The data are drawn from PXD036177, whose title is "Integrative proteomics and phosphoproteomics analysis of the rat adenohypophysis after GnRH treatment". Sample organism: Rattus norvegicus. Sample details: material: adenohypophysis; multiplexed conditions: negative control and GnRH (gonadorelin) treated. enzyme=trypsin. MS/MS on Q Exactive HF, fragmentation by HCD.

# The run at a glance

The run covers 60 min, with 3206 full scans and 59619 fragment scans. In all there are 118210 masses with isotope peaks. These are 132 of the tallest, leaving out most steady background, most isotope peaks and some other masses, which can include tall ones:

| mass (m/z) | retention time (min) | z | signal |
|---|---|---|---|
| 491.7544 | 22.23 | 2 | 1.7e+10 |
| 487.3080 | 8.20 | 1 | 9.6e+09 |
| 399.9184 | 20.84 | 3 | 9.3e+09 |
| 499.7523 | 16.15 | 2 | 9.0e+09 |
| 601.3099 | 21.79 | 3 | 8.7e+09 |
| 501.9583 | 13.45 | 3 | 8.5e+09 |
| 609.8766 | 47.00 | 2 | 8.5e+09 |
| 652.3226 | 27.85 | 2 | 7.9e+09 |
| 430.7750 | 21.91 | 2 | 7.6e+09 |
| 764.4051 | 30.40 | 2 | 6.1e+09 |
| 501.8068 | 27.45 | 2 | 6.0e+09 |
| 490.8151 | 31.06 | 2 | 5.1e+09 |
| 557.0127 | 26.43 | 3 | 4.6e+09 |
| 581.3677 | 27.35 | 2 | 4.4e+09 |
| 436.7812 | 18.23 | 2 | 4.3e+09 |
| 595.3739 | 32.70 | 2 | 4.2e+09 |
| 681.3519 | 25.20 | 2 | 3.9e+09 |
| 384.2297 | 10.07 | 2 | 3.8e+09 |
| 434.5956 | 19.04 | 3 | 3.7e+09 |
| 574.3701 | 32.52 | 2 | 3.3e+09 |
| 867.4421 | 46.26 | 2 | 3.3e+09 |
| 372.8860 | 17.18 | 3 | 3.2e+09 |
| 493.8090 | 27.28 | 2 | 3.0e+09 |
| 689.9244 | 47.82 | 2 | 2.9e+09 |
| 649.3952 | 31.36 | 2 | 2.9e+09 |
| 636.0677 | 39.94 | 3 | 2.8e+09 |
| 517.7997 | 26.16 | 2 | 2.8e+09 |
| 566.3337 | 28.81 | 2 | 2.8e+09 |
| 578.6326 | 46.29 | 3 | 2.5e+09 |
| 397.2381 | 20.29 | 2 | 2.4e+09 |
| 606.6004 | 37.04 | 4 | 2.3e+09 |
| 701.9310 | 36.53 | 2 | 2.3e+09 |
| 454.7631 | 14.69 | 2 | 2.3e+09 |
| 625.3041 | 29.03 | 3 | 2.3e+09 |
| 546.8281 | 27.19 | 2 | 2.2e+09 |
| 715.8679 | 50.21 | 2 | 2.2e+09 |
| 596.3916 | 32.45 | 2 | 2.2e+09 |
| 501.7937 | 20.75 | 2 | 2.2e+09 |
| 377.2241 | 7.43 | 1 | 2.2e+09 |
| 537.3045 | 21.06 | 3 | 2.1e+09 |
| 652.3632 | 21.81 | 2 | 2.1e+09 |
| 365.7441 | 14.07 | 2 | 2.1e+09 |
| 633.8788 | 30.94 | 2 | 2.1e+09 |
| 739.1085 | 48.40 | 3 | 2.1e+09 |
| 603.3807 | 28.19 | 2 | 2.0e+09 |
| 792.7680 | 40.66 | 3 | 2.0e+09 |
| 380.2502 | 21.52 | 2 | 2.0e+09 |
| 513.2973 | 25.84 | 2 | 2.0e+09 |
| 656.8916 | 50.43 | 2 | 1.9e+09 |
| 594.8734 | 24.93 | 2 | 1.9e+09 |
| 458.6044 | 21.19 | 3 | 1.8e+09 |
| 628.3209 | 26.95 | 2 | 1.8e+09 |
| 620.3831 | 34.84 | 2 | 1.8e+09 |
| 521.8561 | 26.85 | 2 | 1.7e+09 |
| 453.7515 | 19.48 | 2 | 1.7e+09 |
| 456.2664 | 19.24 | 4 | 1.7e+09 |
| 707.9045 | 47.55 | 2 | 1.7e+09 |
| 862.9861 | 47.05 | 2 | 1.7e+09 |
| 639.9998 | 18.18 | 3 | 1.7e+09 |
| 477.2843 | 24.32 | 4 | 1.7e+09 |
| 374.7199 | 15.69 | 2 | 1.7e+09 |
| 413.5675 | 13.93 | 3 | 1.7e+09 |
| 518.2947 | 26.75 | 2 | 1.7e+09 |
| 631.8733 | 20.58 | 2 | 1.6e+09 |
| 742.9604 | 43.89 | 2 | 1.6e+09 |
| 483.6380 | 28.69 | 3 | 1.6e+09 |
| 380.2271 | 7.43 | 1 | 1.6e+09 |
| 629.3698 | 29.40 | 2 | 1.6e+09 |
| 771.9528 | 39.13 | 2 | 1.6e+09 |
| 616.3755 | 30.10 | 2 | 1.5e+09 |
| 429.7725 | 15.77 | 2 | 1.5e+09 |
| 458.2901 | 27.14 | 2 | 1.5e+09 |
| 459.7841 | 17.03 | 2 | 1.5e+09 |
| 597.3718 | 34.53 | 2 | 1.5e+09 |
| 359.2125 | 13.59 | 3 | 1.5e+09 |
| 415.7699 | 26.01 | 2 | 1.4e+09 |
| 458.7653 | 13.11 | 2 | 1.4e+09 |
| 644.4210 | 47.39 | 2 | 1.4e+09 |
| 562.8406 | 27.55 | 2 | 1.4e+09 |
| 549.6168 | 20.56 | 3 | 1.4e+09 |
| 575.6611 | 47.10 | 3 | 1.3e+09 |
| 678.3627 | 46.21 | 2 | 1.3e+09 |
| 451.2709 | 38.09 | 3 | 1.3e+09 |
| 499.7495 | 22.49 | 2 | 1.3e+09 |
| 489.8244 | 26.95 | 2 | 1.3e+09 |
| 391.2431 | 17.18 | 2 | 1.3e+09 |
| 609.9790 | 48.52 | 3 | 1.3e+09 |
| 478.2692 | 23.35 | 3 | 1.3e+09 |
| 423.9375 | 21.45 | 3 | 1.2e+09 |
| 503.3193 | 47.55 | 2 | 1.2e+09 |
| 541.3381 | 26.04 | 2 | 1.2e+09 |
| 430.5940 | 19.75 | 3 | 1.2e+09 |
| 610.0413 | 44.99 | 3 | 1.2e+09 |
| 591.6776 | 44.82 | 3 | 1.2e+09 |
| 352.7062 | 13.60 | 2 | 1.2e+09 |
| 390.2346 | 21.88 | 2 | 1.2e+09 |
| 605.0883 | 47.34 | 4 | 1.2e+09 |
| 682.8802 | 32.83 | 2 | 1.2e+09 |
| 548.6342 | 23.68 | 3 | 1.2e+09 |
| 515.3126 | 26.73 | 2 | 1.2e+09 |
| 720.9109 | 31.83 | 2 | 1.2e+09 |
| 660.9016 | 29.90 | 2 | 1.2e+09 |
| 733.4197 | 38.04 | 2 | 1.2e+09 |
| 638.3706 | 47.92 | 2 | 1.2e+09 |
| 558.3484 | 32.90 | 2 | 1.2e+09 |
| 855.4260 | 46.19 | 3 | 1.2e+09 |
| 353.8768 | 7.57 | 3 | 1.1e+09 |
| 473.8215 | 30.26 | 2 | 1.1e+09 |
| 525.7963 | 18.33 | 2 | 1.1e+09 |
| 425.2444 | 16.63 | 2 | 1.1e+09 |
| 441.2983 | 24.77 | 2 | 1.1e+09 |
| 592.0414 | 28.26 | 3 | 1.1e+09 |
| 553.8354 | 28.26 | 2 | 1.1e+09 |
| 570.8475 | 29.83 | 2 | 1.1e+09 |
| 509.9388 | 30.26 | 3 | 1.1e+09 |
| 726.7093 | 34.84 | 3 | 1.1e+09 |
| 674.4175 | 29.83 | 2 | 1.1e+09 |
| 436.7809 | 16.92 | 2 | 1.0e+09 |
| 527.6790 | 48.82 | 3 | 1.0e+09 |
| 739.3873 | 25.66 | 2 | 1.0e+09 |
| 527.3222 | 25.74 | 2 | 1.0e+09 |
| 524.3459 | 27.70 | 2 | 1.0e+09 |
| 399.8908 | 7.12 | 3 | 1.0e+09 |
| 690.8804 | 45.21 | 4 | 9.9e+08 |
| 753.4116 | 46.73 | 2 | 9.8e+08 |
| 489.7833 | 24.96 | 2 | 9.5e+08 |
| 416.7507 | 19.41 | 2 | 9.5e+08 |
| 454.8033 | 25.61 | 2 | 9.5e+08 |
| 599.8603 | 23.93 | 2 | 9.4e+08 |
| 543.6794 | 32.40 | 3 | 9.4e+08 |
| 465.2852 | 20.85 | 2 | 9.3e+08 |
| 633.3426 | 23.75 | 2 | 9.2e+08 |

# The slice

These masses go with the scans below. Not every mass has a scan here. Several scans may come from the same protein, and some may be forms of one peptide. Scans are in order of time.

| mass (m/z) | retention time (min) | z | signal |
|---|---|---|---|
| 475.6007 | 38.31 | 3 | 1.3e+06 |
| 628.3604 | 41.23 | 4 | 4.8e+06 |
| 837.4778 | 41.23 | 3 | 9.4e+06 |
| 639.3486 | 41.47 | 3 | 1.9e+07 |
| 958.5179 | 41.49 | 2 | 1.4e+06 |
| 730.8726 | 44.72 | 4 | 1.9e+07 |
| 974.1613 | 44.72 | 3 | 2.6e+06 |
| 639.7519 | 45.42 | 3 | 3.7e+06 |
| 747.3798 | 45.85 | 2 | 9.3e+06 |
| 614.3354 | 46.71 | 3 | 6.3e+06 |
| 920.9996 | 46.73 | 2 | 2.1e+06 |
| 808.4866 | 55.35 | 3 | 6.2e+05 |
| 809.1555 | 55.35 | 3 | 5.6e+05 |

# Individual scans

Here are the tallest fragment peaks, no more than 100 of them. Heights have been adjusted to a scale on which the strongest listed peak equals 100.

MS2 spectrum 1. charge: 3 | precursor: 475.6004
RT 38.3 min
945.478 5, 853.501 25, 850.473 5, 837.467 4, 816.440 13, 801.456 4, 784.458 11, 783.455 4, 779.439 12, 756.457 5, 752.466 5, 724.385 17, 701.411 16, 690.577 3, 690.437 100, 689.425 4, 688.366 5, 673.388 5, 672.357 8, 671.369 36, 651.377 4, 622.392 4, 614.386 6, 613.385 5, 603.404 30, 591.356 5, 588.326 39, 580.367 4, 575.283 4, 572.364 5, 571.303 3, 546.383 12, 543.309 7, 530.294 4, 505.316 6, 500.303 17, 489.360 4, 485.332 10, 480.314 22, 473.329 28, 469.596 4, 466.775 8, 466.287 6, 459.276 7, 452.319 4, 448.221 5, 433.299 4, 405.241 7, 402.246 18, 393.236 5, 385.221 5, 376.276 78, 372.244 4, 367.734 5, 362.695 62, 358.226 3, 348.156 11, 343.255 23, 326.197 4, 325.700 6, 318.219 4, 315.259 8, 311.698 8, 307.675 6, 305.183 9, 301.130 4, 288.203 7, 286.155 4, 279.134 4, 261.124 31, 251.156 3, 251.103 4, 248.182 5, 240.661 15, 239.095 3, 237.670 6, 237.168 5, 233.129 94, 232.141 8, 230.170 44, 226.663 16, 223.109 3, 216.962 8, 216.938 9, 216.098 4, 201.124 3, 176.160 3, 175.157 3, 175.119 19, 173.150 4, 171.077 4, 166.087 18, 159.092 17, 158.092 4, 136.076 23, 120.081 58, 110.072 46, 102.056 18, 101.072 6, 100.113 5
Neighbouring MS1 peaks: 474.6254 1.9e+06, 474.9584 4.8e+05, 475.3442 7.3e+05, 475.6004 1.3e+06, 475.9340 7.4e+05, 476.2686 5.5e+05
Best hit: [+229.1629]-IHEDIWNIR
Confidence: very strong
Fragment ions: 102.056 is Imm-E, 110.072 is Imm-H, 158.092 is y_1-NH3, 159.092 is Imm-W, 175.119 is y_1, 230.170 is intact tag, 240.661 is b_2^2+, 286.155 is y_4-NH3^2+, 288.203 is y_2, 305.183 is b_3^2+, 315.259 is a_1, 343.255 is b_1, 362.695 is b_4^2+, 385.221 is y_3-NH3, 402.246 is y_3, 452.319 is a_2, 469.596 is p-H2O^3+, 480.314 is b_2, 571.303 is y_4-NH3, 588.326 is y_4, 701.411 is y_5, 724.385 is b_4, 816.440 is y_6, 837.467 is b_5, 945.478 is y_7

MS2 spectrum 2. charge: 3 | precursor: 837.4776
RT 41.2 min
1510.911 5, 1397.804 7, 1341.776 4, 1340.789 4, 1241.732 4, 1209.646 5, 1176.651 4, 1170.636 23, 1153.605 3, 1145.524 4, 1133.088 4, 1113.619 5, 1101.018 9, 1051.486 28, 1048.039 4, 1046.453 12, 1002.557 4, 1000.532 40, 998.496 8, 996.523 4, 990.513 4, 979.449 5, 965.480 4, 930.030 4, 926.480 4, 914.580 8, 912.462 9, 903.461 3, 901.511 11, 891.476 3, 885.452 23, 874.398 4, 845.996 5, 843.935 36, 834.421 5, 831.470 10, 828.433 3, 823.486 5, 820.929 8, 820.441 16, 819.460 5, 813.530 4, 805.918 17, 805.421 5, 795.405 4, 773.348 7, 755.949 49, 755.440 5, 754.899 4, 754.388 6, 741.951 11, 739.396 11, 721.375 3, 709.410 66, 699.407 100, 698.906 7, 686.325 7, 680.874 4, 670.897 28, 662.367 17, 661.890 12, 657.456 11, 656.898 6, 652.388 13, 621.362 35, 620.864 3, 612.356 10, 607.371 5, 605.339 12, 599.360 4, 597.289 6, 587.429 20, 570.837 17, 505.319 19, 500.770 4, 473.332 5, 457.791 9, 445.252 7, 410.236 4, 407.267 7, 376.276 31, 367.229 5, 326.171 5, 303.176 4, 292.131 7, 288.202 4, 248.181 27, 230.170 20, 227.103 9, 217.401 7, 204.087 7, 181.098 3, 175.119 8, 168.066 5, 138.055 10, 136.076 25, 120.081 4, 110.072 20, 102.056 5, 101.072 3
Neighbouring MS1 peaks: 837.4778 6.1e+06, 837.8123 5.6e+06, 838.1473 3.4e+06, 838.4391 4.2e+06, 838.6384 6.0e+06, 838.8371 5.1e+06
Best hit: [+229.1629]-K[+229.1629]PETPETVGIYQGFEK[+229.1629]
Confidence: very strong
Fragment ions: 101.072 is Imm-Q, 102.056 is Imm-E, 120.081 is Imm-F, 136.076 is Imm-Y, 227.103 is internal PE, 230.170 is intact tag, 292.131 is internal YQ, 376.276 is y_1, 407.267 is b_3^2+, 410.236 is y_5-H2O^2+, 457.791 is b_4^2+, 500.770 is y_6^2+, 505.319 is y_2, 570.837 is b_6^2+, 587.429 is b_1, 612.356 is b_7-H2O^2+, 621.362 is b_7^2+, 652.388 is y_3, 661.890 is b_8-H2O^2+, 670.897 is b_8^2+, 699.407 is b_9^2+, 709.410 is y_4, 755.949 is b_10^2+, 813.530 is b_3, 819.460 is y_5-H2O, 820.441 is y_5-NH3, 831.470 is p-H2O^3+, 901.511 is b_12^2+, 914.580 is b_4, 930.030 is b_13^2+, 1000.532 is y_6, 1113.619 is y_7, 1153.605 is y_8-NH3, 1170.636 is y_8, 1340.789 is b_8, 1397.804 is b_9

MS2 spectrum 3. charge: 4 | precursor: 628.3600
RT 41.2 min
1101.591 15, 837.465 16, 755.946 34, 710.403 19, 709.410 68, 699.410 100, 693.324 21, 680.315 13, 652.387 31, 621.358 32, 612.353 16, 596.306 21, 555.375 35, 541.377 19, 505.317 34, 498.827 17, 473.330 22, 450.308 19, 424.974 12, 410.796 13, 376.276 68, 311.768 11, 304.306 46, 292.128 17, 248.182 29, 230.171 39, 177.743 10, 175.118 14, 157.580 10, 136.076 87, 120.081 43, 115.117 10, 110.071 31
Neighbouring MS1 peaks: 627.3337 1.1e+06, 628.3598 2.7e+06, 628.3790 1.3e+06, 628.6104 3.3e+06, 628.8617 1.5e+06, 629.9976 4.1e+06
The same neutral mass as scan 2, in a different charge state and at about the same time. Shared peaks include that scan's b_7^2+, b_9^2+, b_10^2+, y_1, y_2, y_3 and y_4.
Best hit: [+229.1629]-K[+229.1629]PETPETVGIYQGFEK[+229.1629]
Confidence: very strong
Fragment ions: 120.081 is Imm-F, 136.076 is Imm-Y, 230.171 is intact tag, 292.128 is internal YQ, 376.276 is y_1, 505.317 is y_2, 612.353 is b_7-H2O^2+, 621.358 is b_7^2+, 652.387 is y_3, 699.410 is b_9^2+, 709.410 is y_4, 755.946 is b_10^2+, 837.465 is y_5

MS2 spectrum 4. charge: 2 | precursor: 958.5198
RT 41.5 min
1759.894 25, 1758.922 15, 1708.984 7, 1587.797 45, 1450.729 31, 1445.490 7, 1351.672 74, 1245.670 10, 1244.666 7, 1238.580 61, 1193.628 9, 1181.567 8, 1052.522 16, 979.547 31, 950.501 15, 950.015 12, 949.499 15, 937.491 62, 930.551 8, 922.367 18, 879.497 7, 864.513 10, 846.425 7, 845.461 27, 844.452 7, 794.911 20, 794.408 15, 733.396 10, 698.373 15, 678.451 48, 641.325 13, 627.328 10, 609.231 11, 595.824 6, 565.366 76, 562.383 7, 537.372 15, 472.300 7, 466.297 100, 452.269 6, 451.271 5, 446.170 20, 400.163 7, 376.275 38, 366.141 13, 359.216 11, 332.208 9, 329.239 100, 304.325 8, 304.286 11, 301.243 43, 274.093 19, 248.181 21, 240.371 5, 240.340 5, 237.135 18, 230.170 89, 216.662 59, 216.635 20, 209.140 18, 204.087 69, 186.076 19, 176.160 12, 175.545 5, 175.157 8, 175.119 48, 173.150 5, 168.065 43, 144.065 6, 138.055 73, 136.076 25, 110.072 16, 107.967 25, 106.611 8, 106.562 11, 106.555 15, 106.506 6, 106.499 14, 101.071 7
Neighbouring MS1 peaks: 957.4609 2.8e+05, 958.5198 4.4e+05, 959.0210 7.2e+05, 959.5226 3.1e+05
Best hit: [+229.1629]-VHVIGEDAAC[+57.0215]IAYIR
Confidence: very strong
Fragment ions: 110.072 is Imm-H, 136.076 is Imm-Y, 175.119 is y_1, 209.140 is internal HV-CO, 230.170 is intact tag, 237.135 is internal HV, 301.243 is a_1, 329.239 is b_1, 451.271 is y_3, 466.297 is b_2, 537.372 is a_3, 565.366 is b_3, 641.325 is b_10^2+, 678.451 is b_4, 733.396 is b_12^2+, 794.408 is y_14^2+, 794.911 is y_14^2+ iso1, 864.513 is b_6, 937.491 is y_8, 949.499 is p-H2O^2+, 950.015 is p-NH3^2+, 979.547 is b_7, 1052.522 is y_9, 1181.567 is y_10, 1238.580 is y_11, 1351.672 is y_12, 1450.729 is y_13, 1587.797 is y_14

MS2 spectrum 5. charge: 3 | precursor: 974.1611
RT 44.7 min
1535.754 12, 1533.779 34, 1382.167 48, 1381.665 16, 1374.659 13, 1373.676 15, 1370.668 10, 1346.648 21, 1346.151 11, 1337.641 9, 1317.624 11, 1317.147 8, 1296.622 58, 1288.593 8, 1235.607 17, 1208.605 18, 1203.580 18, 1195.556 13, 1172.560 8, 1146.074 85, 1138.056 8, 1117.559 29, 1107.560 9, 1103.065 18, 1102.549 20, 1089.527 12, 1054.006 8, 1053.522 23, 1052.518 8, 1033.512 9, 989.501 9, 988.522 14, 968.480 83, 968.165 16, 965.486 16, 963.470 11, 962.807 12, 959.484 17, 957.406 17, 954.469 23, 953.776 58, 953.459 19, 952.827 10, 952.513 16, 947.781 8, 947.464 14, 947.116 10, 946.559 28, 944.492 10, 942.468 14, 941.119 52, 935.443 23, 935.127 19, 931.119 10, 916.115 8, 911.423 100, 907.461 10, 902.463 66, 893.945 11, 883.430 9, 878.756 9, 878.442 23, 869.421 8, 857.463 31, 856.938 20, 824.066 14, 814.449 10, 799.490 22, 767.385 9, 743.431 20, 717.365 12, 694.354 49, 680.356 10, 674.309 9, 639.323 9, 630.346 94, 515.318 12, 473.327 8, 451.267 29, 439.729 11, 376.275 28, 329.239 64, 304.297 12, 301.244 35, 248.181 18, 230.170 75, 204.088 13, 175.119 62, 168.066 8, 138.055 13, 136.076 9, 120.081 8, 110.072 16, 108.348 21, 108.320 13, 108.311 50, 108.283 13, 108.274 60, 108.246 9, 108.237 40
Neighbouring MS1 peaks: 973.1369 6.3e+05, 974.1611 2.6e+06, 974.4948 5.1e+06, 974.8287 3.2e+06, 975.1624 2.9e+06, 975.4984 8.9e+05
Best hit: [+229.1629]-VWDLNMENRPVETYQVHEYLR
Confidence: very strong
Fragment ions: 110.072 is Imm-H, 136.076 is Imm-Y, 175.119 is y_1, 230.170 is intact tag, 301.244 is a_1, 329.239 is b_1, 451.267 is y_3, 515.318 is b_2, 630.346 is b_3, 694.354 is b_9^2+, 717.365 is y_5, 743.431 is b_4, 767.385 is y_12^2+, 856.938 is b_12^2+, 893.945 is y_14-NH3^2+, 902.463 is y_14^2+, 907.461 is b_13^2+, 944.492 is y_7, 968.165 is p-H2O^3+, 968.480 is p-NH3^3+, 988.522 is b_6, 1089.527 is y_17^2+, 1102.549 is b_16^2+, 1107.560 is y_8, 1117.559 is b_7, 1146.074 is y_18^2+, 1203.580 is y_19^2+, 1208.605 is y_9, 1235.607 is b_18^2+, 1296.622 is y_20^2+, 1317.147 is b_19^2+, 1337.641 is y_10, 1370.668 is b_9-NH3, 1373.676 is b_20^2+, 1533.779 is y_12

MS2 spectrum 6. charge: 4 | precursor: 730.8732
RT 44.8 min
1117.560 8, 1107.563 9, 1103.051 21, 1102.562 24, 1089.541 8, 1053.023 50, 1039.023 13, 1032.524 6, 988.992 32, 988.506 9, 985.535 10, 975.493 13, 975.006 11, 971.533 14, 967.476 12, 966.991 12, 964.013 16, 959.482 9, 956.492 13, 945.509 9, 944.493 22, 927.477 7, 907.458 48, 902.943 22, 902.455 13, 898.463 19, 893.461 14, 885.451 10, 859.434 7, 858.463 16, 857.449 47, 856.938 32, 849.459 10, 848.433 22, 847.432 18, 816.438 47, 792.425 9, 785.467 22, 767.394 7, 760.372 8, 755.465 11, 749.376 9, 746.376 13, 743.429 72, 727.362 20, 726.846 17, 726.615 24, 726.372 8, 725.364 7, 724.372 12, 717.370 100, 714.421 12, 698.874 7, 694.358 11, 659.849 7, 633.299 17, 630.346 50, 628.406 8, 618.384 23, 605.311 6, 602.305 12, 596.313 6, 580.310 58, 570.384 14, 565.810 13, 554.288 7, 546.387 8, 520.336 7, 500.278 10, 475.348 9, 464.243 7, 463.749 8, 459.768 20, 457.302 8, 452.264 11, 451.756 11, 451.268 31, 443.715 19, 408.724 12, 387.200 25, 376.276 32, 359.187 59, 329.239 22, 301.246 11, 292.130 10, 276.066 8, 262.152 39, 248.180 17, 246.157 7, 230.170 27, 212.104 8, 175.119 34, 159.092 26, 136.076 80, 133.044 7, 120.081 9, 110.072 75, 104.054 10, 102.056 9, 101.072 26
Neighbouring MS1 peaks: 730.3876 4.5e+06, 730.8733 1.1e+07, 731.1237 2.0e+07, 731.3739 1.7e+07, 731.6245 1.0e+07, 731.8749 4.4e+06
Same neutral mass as scan 5, at another charge and at about the same time. Recurring here: scan 5's y_1, y_3, y_5, y_7, y_8, y_12^2+, y_14^2+ and y_17^2+.
Best hit: [+229.1629]-VWDLNMENRPVETYQVHEYLR
Confidence: very strong
Fragment ions: 101.072 is Imm-Q, 102.056 is Imm-E, 104.054 is Imm-M, 110.072 is Imm-H, 136.076 is Imm-Y, 159.092 is Imm-W, 175.119 is y_1, 230.170 is intact tag, 292.130 is internal YQ, 301.246 is a_1, 329.239 is b_1, 359.187 is y_5^2+, 408.724 is y_6^2+, 451.268 is y_3, 463.749 is y_7-H2O^2+, 464.243 is y_7-NH3^2+, 554.288 is y_8^2+, 580.310 is y_4, 630.346 is b_3, 694.358 is b_9^2+, 717.370 is y_5, 726.372 is p-H2O^4+, 726.615 is p-NH3^4+, 743.429 is b_4, 767.394 is y_12^2+, 792.425 is b_11^2+, 816.438 is y_6, 848.433 is b_12-NH3^2+, 856.938 is b_12^2+, 893.461 is y_14-H2O^2+, 898.463 is b_13-H2O^2+, 902.455 is y_14^2+, 907.458 is b_13^2+, 927.477 is y_7-NH3, 944.493 is y_7, 966.991 is y_15^2+, 988.506 is b_6, 988.992 is b_14^2+, 1053.023 is b_15^2+, 1089.541 is y_17^2+, 1102.562 is b_16^2+, 1107.563 is y_8, 1117.560 is b_7

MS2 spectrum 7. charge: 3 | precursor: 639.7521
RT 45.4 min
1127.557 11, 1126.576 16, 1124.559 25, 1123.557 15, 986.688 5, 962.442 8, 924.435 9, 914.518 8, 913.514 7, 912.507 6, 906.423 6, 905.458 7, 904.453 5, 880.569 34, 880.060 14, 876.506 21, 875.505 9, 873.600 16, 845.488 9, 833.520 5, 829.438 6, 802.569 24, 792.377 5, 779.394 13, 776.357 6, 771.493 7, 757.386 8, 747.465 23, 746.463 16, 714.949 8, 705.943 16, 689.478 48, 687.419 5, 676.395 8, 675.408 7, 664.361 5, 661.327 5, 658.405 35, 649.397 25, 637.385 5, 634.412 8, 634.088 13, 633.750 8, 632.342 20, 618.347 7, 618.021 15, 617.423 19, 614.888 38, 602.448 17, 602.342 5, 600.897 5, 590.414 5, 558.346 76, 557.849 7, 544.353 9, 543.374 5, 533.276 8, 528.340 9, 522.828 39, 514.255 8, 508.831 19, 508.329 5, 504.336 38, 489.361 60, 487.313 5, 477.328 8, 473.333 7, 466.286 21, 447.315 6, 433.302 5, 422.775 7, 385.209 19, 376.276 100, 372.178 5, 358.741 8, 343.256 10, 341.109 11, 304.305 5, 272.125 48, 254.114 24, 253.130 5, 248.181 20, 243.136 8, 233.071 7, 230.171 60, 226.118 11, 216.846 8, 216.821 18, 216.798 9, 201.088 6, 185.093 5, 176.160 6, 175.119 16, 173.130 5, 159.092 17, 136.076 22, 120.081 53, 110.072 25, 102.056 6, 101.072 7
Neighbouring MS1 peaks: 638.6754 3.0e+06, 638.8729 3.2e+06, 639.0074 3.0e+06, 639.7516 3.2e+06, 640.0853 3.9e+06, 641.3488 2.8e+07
Best hit: [+229.1629]-K[+229.1629]EQSLALSILK[+229.1629]
Confidence: very strong
Fragment ions: 101.072 is Imm-Q, 102.056 is Imm-E, 230.171 is intact tag, 358.741 is b_2^2+, 376.276 is y_1, 422.775 is b_3^2+, 466.286 is b_4^2+, 489.361 is y_2, 522.828 is b_5^2+, 558.346 is b_6^2+, 602.448 is y_3, 614.888 is b_7^2+, 633.750 is p-H2O^3+, 634.088 is p-H2O^3+ iso1, 649.397 is b_8-H2O^2+, 658.405 is b_8^2+, 689.478 is y_4, 705.943 is b_9-H2O^2+, 714.949 is b_9^2+, 771.493 is b_10^2+, 802.569 is y_5, 873.600 is y_6, 986.688 is y_7

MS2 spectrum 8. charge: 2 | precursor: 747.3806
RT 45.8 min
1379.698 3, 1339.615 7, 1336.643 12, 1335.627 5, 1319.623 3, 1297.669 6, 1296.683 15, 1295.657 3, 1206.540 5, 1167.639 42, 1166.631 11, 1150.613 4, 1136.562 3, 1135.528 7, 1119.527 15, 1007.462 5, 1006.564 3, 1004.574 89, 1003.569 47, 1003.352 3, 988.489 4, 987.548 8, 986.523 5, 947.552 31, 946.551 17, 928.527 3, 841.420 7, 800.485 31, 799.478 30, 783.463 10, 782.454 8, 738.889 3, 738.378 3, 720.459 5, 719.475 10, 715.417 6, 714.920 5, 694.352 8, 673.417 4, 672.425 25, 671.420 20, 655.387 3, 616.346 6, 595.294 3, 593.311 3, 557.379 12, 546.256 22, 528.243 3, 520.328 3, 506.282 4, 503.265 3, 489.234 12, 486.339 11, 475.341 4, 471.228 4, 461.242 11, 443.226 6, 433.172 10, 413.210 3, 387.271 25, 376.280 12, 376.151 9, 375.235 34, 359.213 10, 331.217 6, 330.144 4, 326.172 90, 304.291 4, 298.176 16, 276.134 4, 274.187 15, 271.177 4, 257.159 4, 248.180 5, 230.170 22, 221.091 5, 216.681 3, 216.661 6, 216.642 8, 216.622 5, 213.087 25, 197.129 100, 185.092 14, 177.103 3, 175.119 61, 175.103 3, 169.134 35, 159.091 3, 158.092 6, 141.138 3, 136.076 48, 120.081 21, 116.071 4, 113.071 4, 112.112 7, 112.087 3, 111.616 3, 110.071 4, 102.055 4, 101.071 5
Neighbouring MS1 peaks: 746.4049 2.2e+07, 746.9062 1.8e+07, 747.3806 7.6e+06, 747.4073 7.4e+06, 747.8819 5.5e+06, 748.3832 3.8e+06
Best hit: [+229.1629]-EFSTFYDSLR
Confidence: very strong
Fragment ions: 102.055 is Imm-E, 112.087 is Imm-R-NH3, 120.081 is Imm-F, 136.076 is Imm-Y, 158.092 is y_1-NH3, 175.119 is y_1, 230.170 is intact tag, 271.177 is y_2-NH3, 331.217 is a_1, 359.213 is b_1, 375.235 is y_3, 506.282 is b_2, 593.311 is b_3, 694.352 is b_4, 738.378 is p-H2O^2+, 841.420 is b_5, 988.489 is y_8, 1119.527 is b_7, 1135.528 is y_9, 1206.540 is b_8, 1319.623 is b_9

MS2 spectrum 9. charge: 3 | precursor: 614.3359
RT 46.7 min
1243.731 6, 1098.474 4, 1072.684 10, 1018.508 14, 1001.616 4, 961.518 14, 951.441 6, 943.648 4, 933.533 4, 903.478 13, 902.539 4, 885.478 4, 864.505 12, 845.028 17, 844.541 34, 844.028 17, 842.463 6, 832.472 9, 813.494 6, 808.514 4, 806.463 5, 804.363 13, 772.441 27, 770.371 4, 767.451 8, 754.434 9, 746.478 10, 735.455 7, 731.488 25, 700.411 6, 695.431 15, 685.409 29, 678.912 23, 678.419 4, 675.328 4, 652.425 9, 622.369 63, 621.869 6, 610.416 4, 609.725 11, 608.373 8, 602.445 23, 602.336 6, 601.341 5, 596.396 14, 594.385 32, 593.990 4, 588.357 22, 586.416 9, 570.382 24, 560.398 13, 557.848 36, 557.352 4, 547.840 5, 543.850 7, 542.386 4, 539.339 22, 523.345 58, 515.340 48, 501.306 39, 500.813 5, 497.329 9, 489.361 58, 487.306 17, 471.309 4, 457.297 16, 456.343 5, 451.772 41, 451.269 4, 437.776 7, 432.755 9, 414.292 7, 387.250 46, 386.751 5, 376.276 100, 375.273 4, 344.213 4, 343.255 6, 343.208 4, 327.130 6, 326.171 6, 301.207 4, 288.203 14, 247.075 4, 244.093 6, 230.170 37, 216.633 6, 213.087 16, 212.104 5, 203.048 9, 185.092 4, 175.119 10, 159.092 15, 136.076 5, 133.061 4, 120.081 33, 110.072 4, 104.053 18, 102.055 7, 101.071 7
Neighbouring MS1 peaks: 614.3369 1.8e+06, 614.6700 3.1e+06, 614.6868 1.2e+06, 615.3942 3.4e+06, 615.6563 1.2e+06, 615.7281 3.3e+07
Best hit: [+229.1629]-NLIDSMDQTAFK[+229.1629]
Confidence: very strong
Fragment ions: 101.071 is Imm-Q, 104.053 is Imm-M, 120.081 is Imm-F, 230.170 is intact tag, 344.213 is b_1, 376.276 is y_1, 457.297 is b_2, 523.345 is y_2, 542.386 is a_3, 570.382 is b_3, 594.385 is y_3, 685.409 is b_4, 695.431 is y_4, 754.434 is b_5-H2O, 772.441 is b_5, 806.463 is y_5-NH3, 885.478 is b_6-H2O, 903.478 is b_6, 1018.508 is b_7

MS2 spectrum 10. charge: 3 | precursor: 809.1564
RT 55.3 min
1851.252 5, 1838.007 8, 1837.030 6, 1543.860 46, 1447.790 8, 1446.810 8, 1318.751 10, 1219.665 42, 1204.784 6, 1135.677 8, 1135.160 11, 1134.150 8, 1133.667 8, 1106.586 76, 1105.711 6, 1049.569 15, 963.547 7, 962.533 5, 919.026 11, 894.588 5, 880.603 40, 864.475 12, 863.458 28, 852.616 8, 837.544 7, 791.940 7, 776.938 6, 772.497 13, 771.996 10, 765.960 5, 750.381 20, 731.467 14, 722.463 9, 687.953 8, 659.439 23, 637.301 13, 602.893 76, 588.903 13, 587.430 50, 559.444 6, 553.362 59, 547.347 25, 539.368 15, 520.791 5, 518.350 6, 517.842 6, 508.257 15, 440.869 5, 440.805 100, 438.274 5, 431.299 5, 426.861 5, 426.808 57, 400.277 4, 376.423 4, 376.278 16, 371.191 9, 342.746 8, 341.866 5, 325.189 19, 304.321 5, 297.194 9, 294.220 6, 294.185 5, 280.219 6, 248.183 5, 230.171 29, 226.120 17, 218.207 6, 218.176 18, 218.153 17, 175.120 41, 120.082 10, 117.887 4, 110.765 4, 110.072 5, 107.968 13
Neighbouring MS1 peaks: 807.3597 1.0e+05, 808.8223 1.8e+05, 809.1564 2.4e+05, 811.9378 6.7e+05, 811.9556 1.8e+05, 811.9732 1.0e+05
Best hit: [+229.1629]-K[+229.1629]PPVPGAVIGSVILEFADR as its M+2 isotope
Confidence: very strong
Fragment ions: 120.082 is Imm-F, 175.120 is y_1, 226.120 is internal PGA, 230.171 is intact tag, 294.185 is internal PPV, 294.220 is b_1^2+, 325.189 is internal VPGA, 342.746 is b_2^2+, 438.274 is internal PGAVI, 440.805 is b_4^2+, 508.257 is y_4, 517.842 is b_6^2+, 553.362 is b_7^2+, 559.444 is a_1, 587.430 is b_1, 602.893 is b_8^2+, 637.301 is y_5, 659.439 is b_9^2+, 687.953 is b_10^2+, 722.463 is b_11-H2O^2+, 731.467 is b_11^2+, 750.381 is y_6, 771.996 is b_12-H2O^2+, 772.497 is b_12-NH3^2+, 837.544 is b_13^2+, 852.616 is a_4, 863.458 is y_7, 880.603 is b_4, 919.026 is y_18^2+, 962.533 is y_8, 1049.569 is y_9, 1105.711 is b_7, 1106.586 is y_10, 1204.784 is b_8, 1219.665 is y_11, 1318.751 is y_12, 1446.810 is y_14, 1543.860 is y_15, 1837.030 is y_18

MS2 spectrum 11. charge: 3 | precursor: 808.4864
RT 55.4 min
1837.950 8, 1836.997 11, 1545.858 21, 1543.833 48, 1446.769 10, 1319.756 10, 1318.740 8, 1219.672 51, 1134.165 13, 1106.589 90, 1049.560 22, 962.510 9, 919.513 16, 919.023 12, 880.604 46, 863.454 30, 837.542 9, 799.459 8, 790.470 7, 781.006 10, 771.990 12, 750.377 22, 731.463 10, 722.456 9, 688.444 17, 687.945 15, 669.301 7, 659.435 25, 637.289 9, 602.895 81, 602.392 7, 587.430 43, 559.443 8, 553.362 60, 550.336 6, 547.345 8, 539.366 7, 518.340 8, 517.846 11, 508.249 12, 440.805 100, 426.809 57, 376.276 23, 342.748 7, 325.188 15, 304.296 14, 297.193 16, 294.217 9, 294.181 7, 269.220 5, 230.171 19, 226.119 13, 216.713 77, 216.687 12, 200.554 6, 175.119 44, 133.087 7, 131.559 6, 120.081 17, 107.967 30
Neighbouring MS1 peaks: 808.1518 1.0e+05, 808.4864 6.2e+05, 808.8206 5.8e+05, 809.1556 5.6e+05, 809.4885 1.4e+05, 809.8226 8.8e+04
Best hit: [+229.1629]-K[+229.1629]PPVPGAVIGSVILEFADR
Confidence: very strong
Fragment ions: 120.081 is Imm-F, 175.119 is y_1, 226.119 is internal PGA, 230.171 is intact tag, 294.181 is internal PPV, 294.217 is b_1^2+, 325.188 is internal VPGA, 342.748 is b_2^2+, 440.805 is b_4^2+, 508.249 is y_4, 517.846 is b_6^2+, 553.362 is b_7^2+, 559.443 is a_1, 587.430 is b_1, 602.895 is b_8^2+, 637.289 is y_5, 659.435 is b_9^2+, 687.945 is b_10^2+, 688.444 is b_10^2+ iso1, 722.456 is b_11-H2O^2+, 731.463 is b_11^2+, 750.377 is y_6, 771.990 is b_12-H2O^2+, 781.006 is b_12^2+, 837.542 is b_13^2+, 863.454 is y_7, 880.604 is b_4, 919.023 is y_18^2+, 1049.560 is y_9, 1106.589 is y_10, 1219.672 is y_11, 1318.740 is y_12, 1543.833 is y_15, 1836.997 is y_18

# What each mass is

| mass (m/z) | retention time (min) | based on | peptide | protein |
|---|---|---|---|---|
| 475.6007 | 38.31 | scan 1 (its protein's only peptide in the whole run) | [+229.1629]-IHEDIWNIR | Rnase4 (rests on one peptide) |
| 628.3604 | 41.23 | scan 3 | [+229.1629]-K[+229.1629]PETPETVGIYQGFEK[+229.1629] | Prkcd |
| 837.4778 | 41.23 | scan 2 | [+229.1629]-K[+229.1629]PETPETVGIYQGFEK[+229.1629] | Prkcd |
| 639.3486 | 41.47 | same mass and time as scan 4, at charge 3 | [+229.1629]-VHVIGEDAAC[+57.0215]IAYIR | Camk2b (or a close relative) |
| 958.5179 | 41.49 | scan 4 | [+229.1629]-VHVIGEDAAC[+57.0215]IAYIR | Camk2b (or a close relative) |
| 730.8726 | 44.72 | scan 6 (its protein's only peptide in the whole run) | [+229.1629]-VWDLNMENRPVETYQVHEYLR | Ppp2r2a (rests on one peptide) |
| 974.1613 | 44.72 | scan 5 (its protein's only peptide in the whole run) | [+229.1629]-VWDLNMENRPVETYQVHEYLR | Ppp2r2a (rests on one peptide) |
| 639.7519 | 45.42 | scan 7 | [+229.1629]-K[+229.1629]EQSLALSILK[+229.1629] | Atm |
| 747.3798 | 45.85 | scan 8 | [+229.1629]-EFSTFYDSLR | Atm |
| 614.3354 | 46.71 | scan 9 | [+229.1629]-NLIDSMDQTAFK[+229.1629] | Prkcd |
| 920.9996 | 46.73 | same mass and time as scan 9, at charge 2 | [+229.1629]-NLIDSMDQTAFK[+229.1629] | Prkcd |
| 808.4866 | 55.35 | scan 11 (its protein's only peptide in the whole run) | [+229.1629]-K[+229.1629]PPVPGAVIGSVILEFADR | C9h2orf88 (rests on one peptide) |
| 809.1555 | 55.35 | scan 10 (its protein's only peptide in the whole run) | [+229.1629]-K[+229.1629]PPVPGAVIGSVILEFADR as its M+2 isotope | C9h2orf88 (rests on one peptide) |

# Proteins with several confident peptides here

- Scans 2, 3 and 9: 2 peptides of Protein kinase C delta type (Prkcd, P09215). These scans cover residues 301-316 and 648-659 of its 673 residues.
- Scans 7 and 8: 2 peptides of Serine-protein kinase ATM (Atm, A0ABK0LQX5). These scans cover residues 2180-2189 and 2344-2354 of its 3096 residues.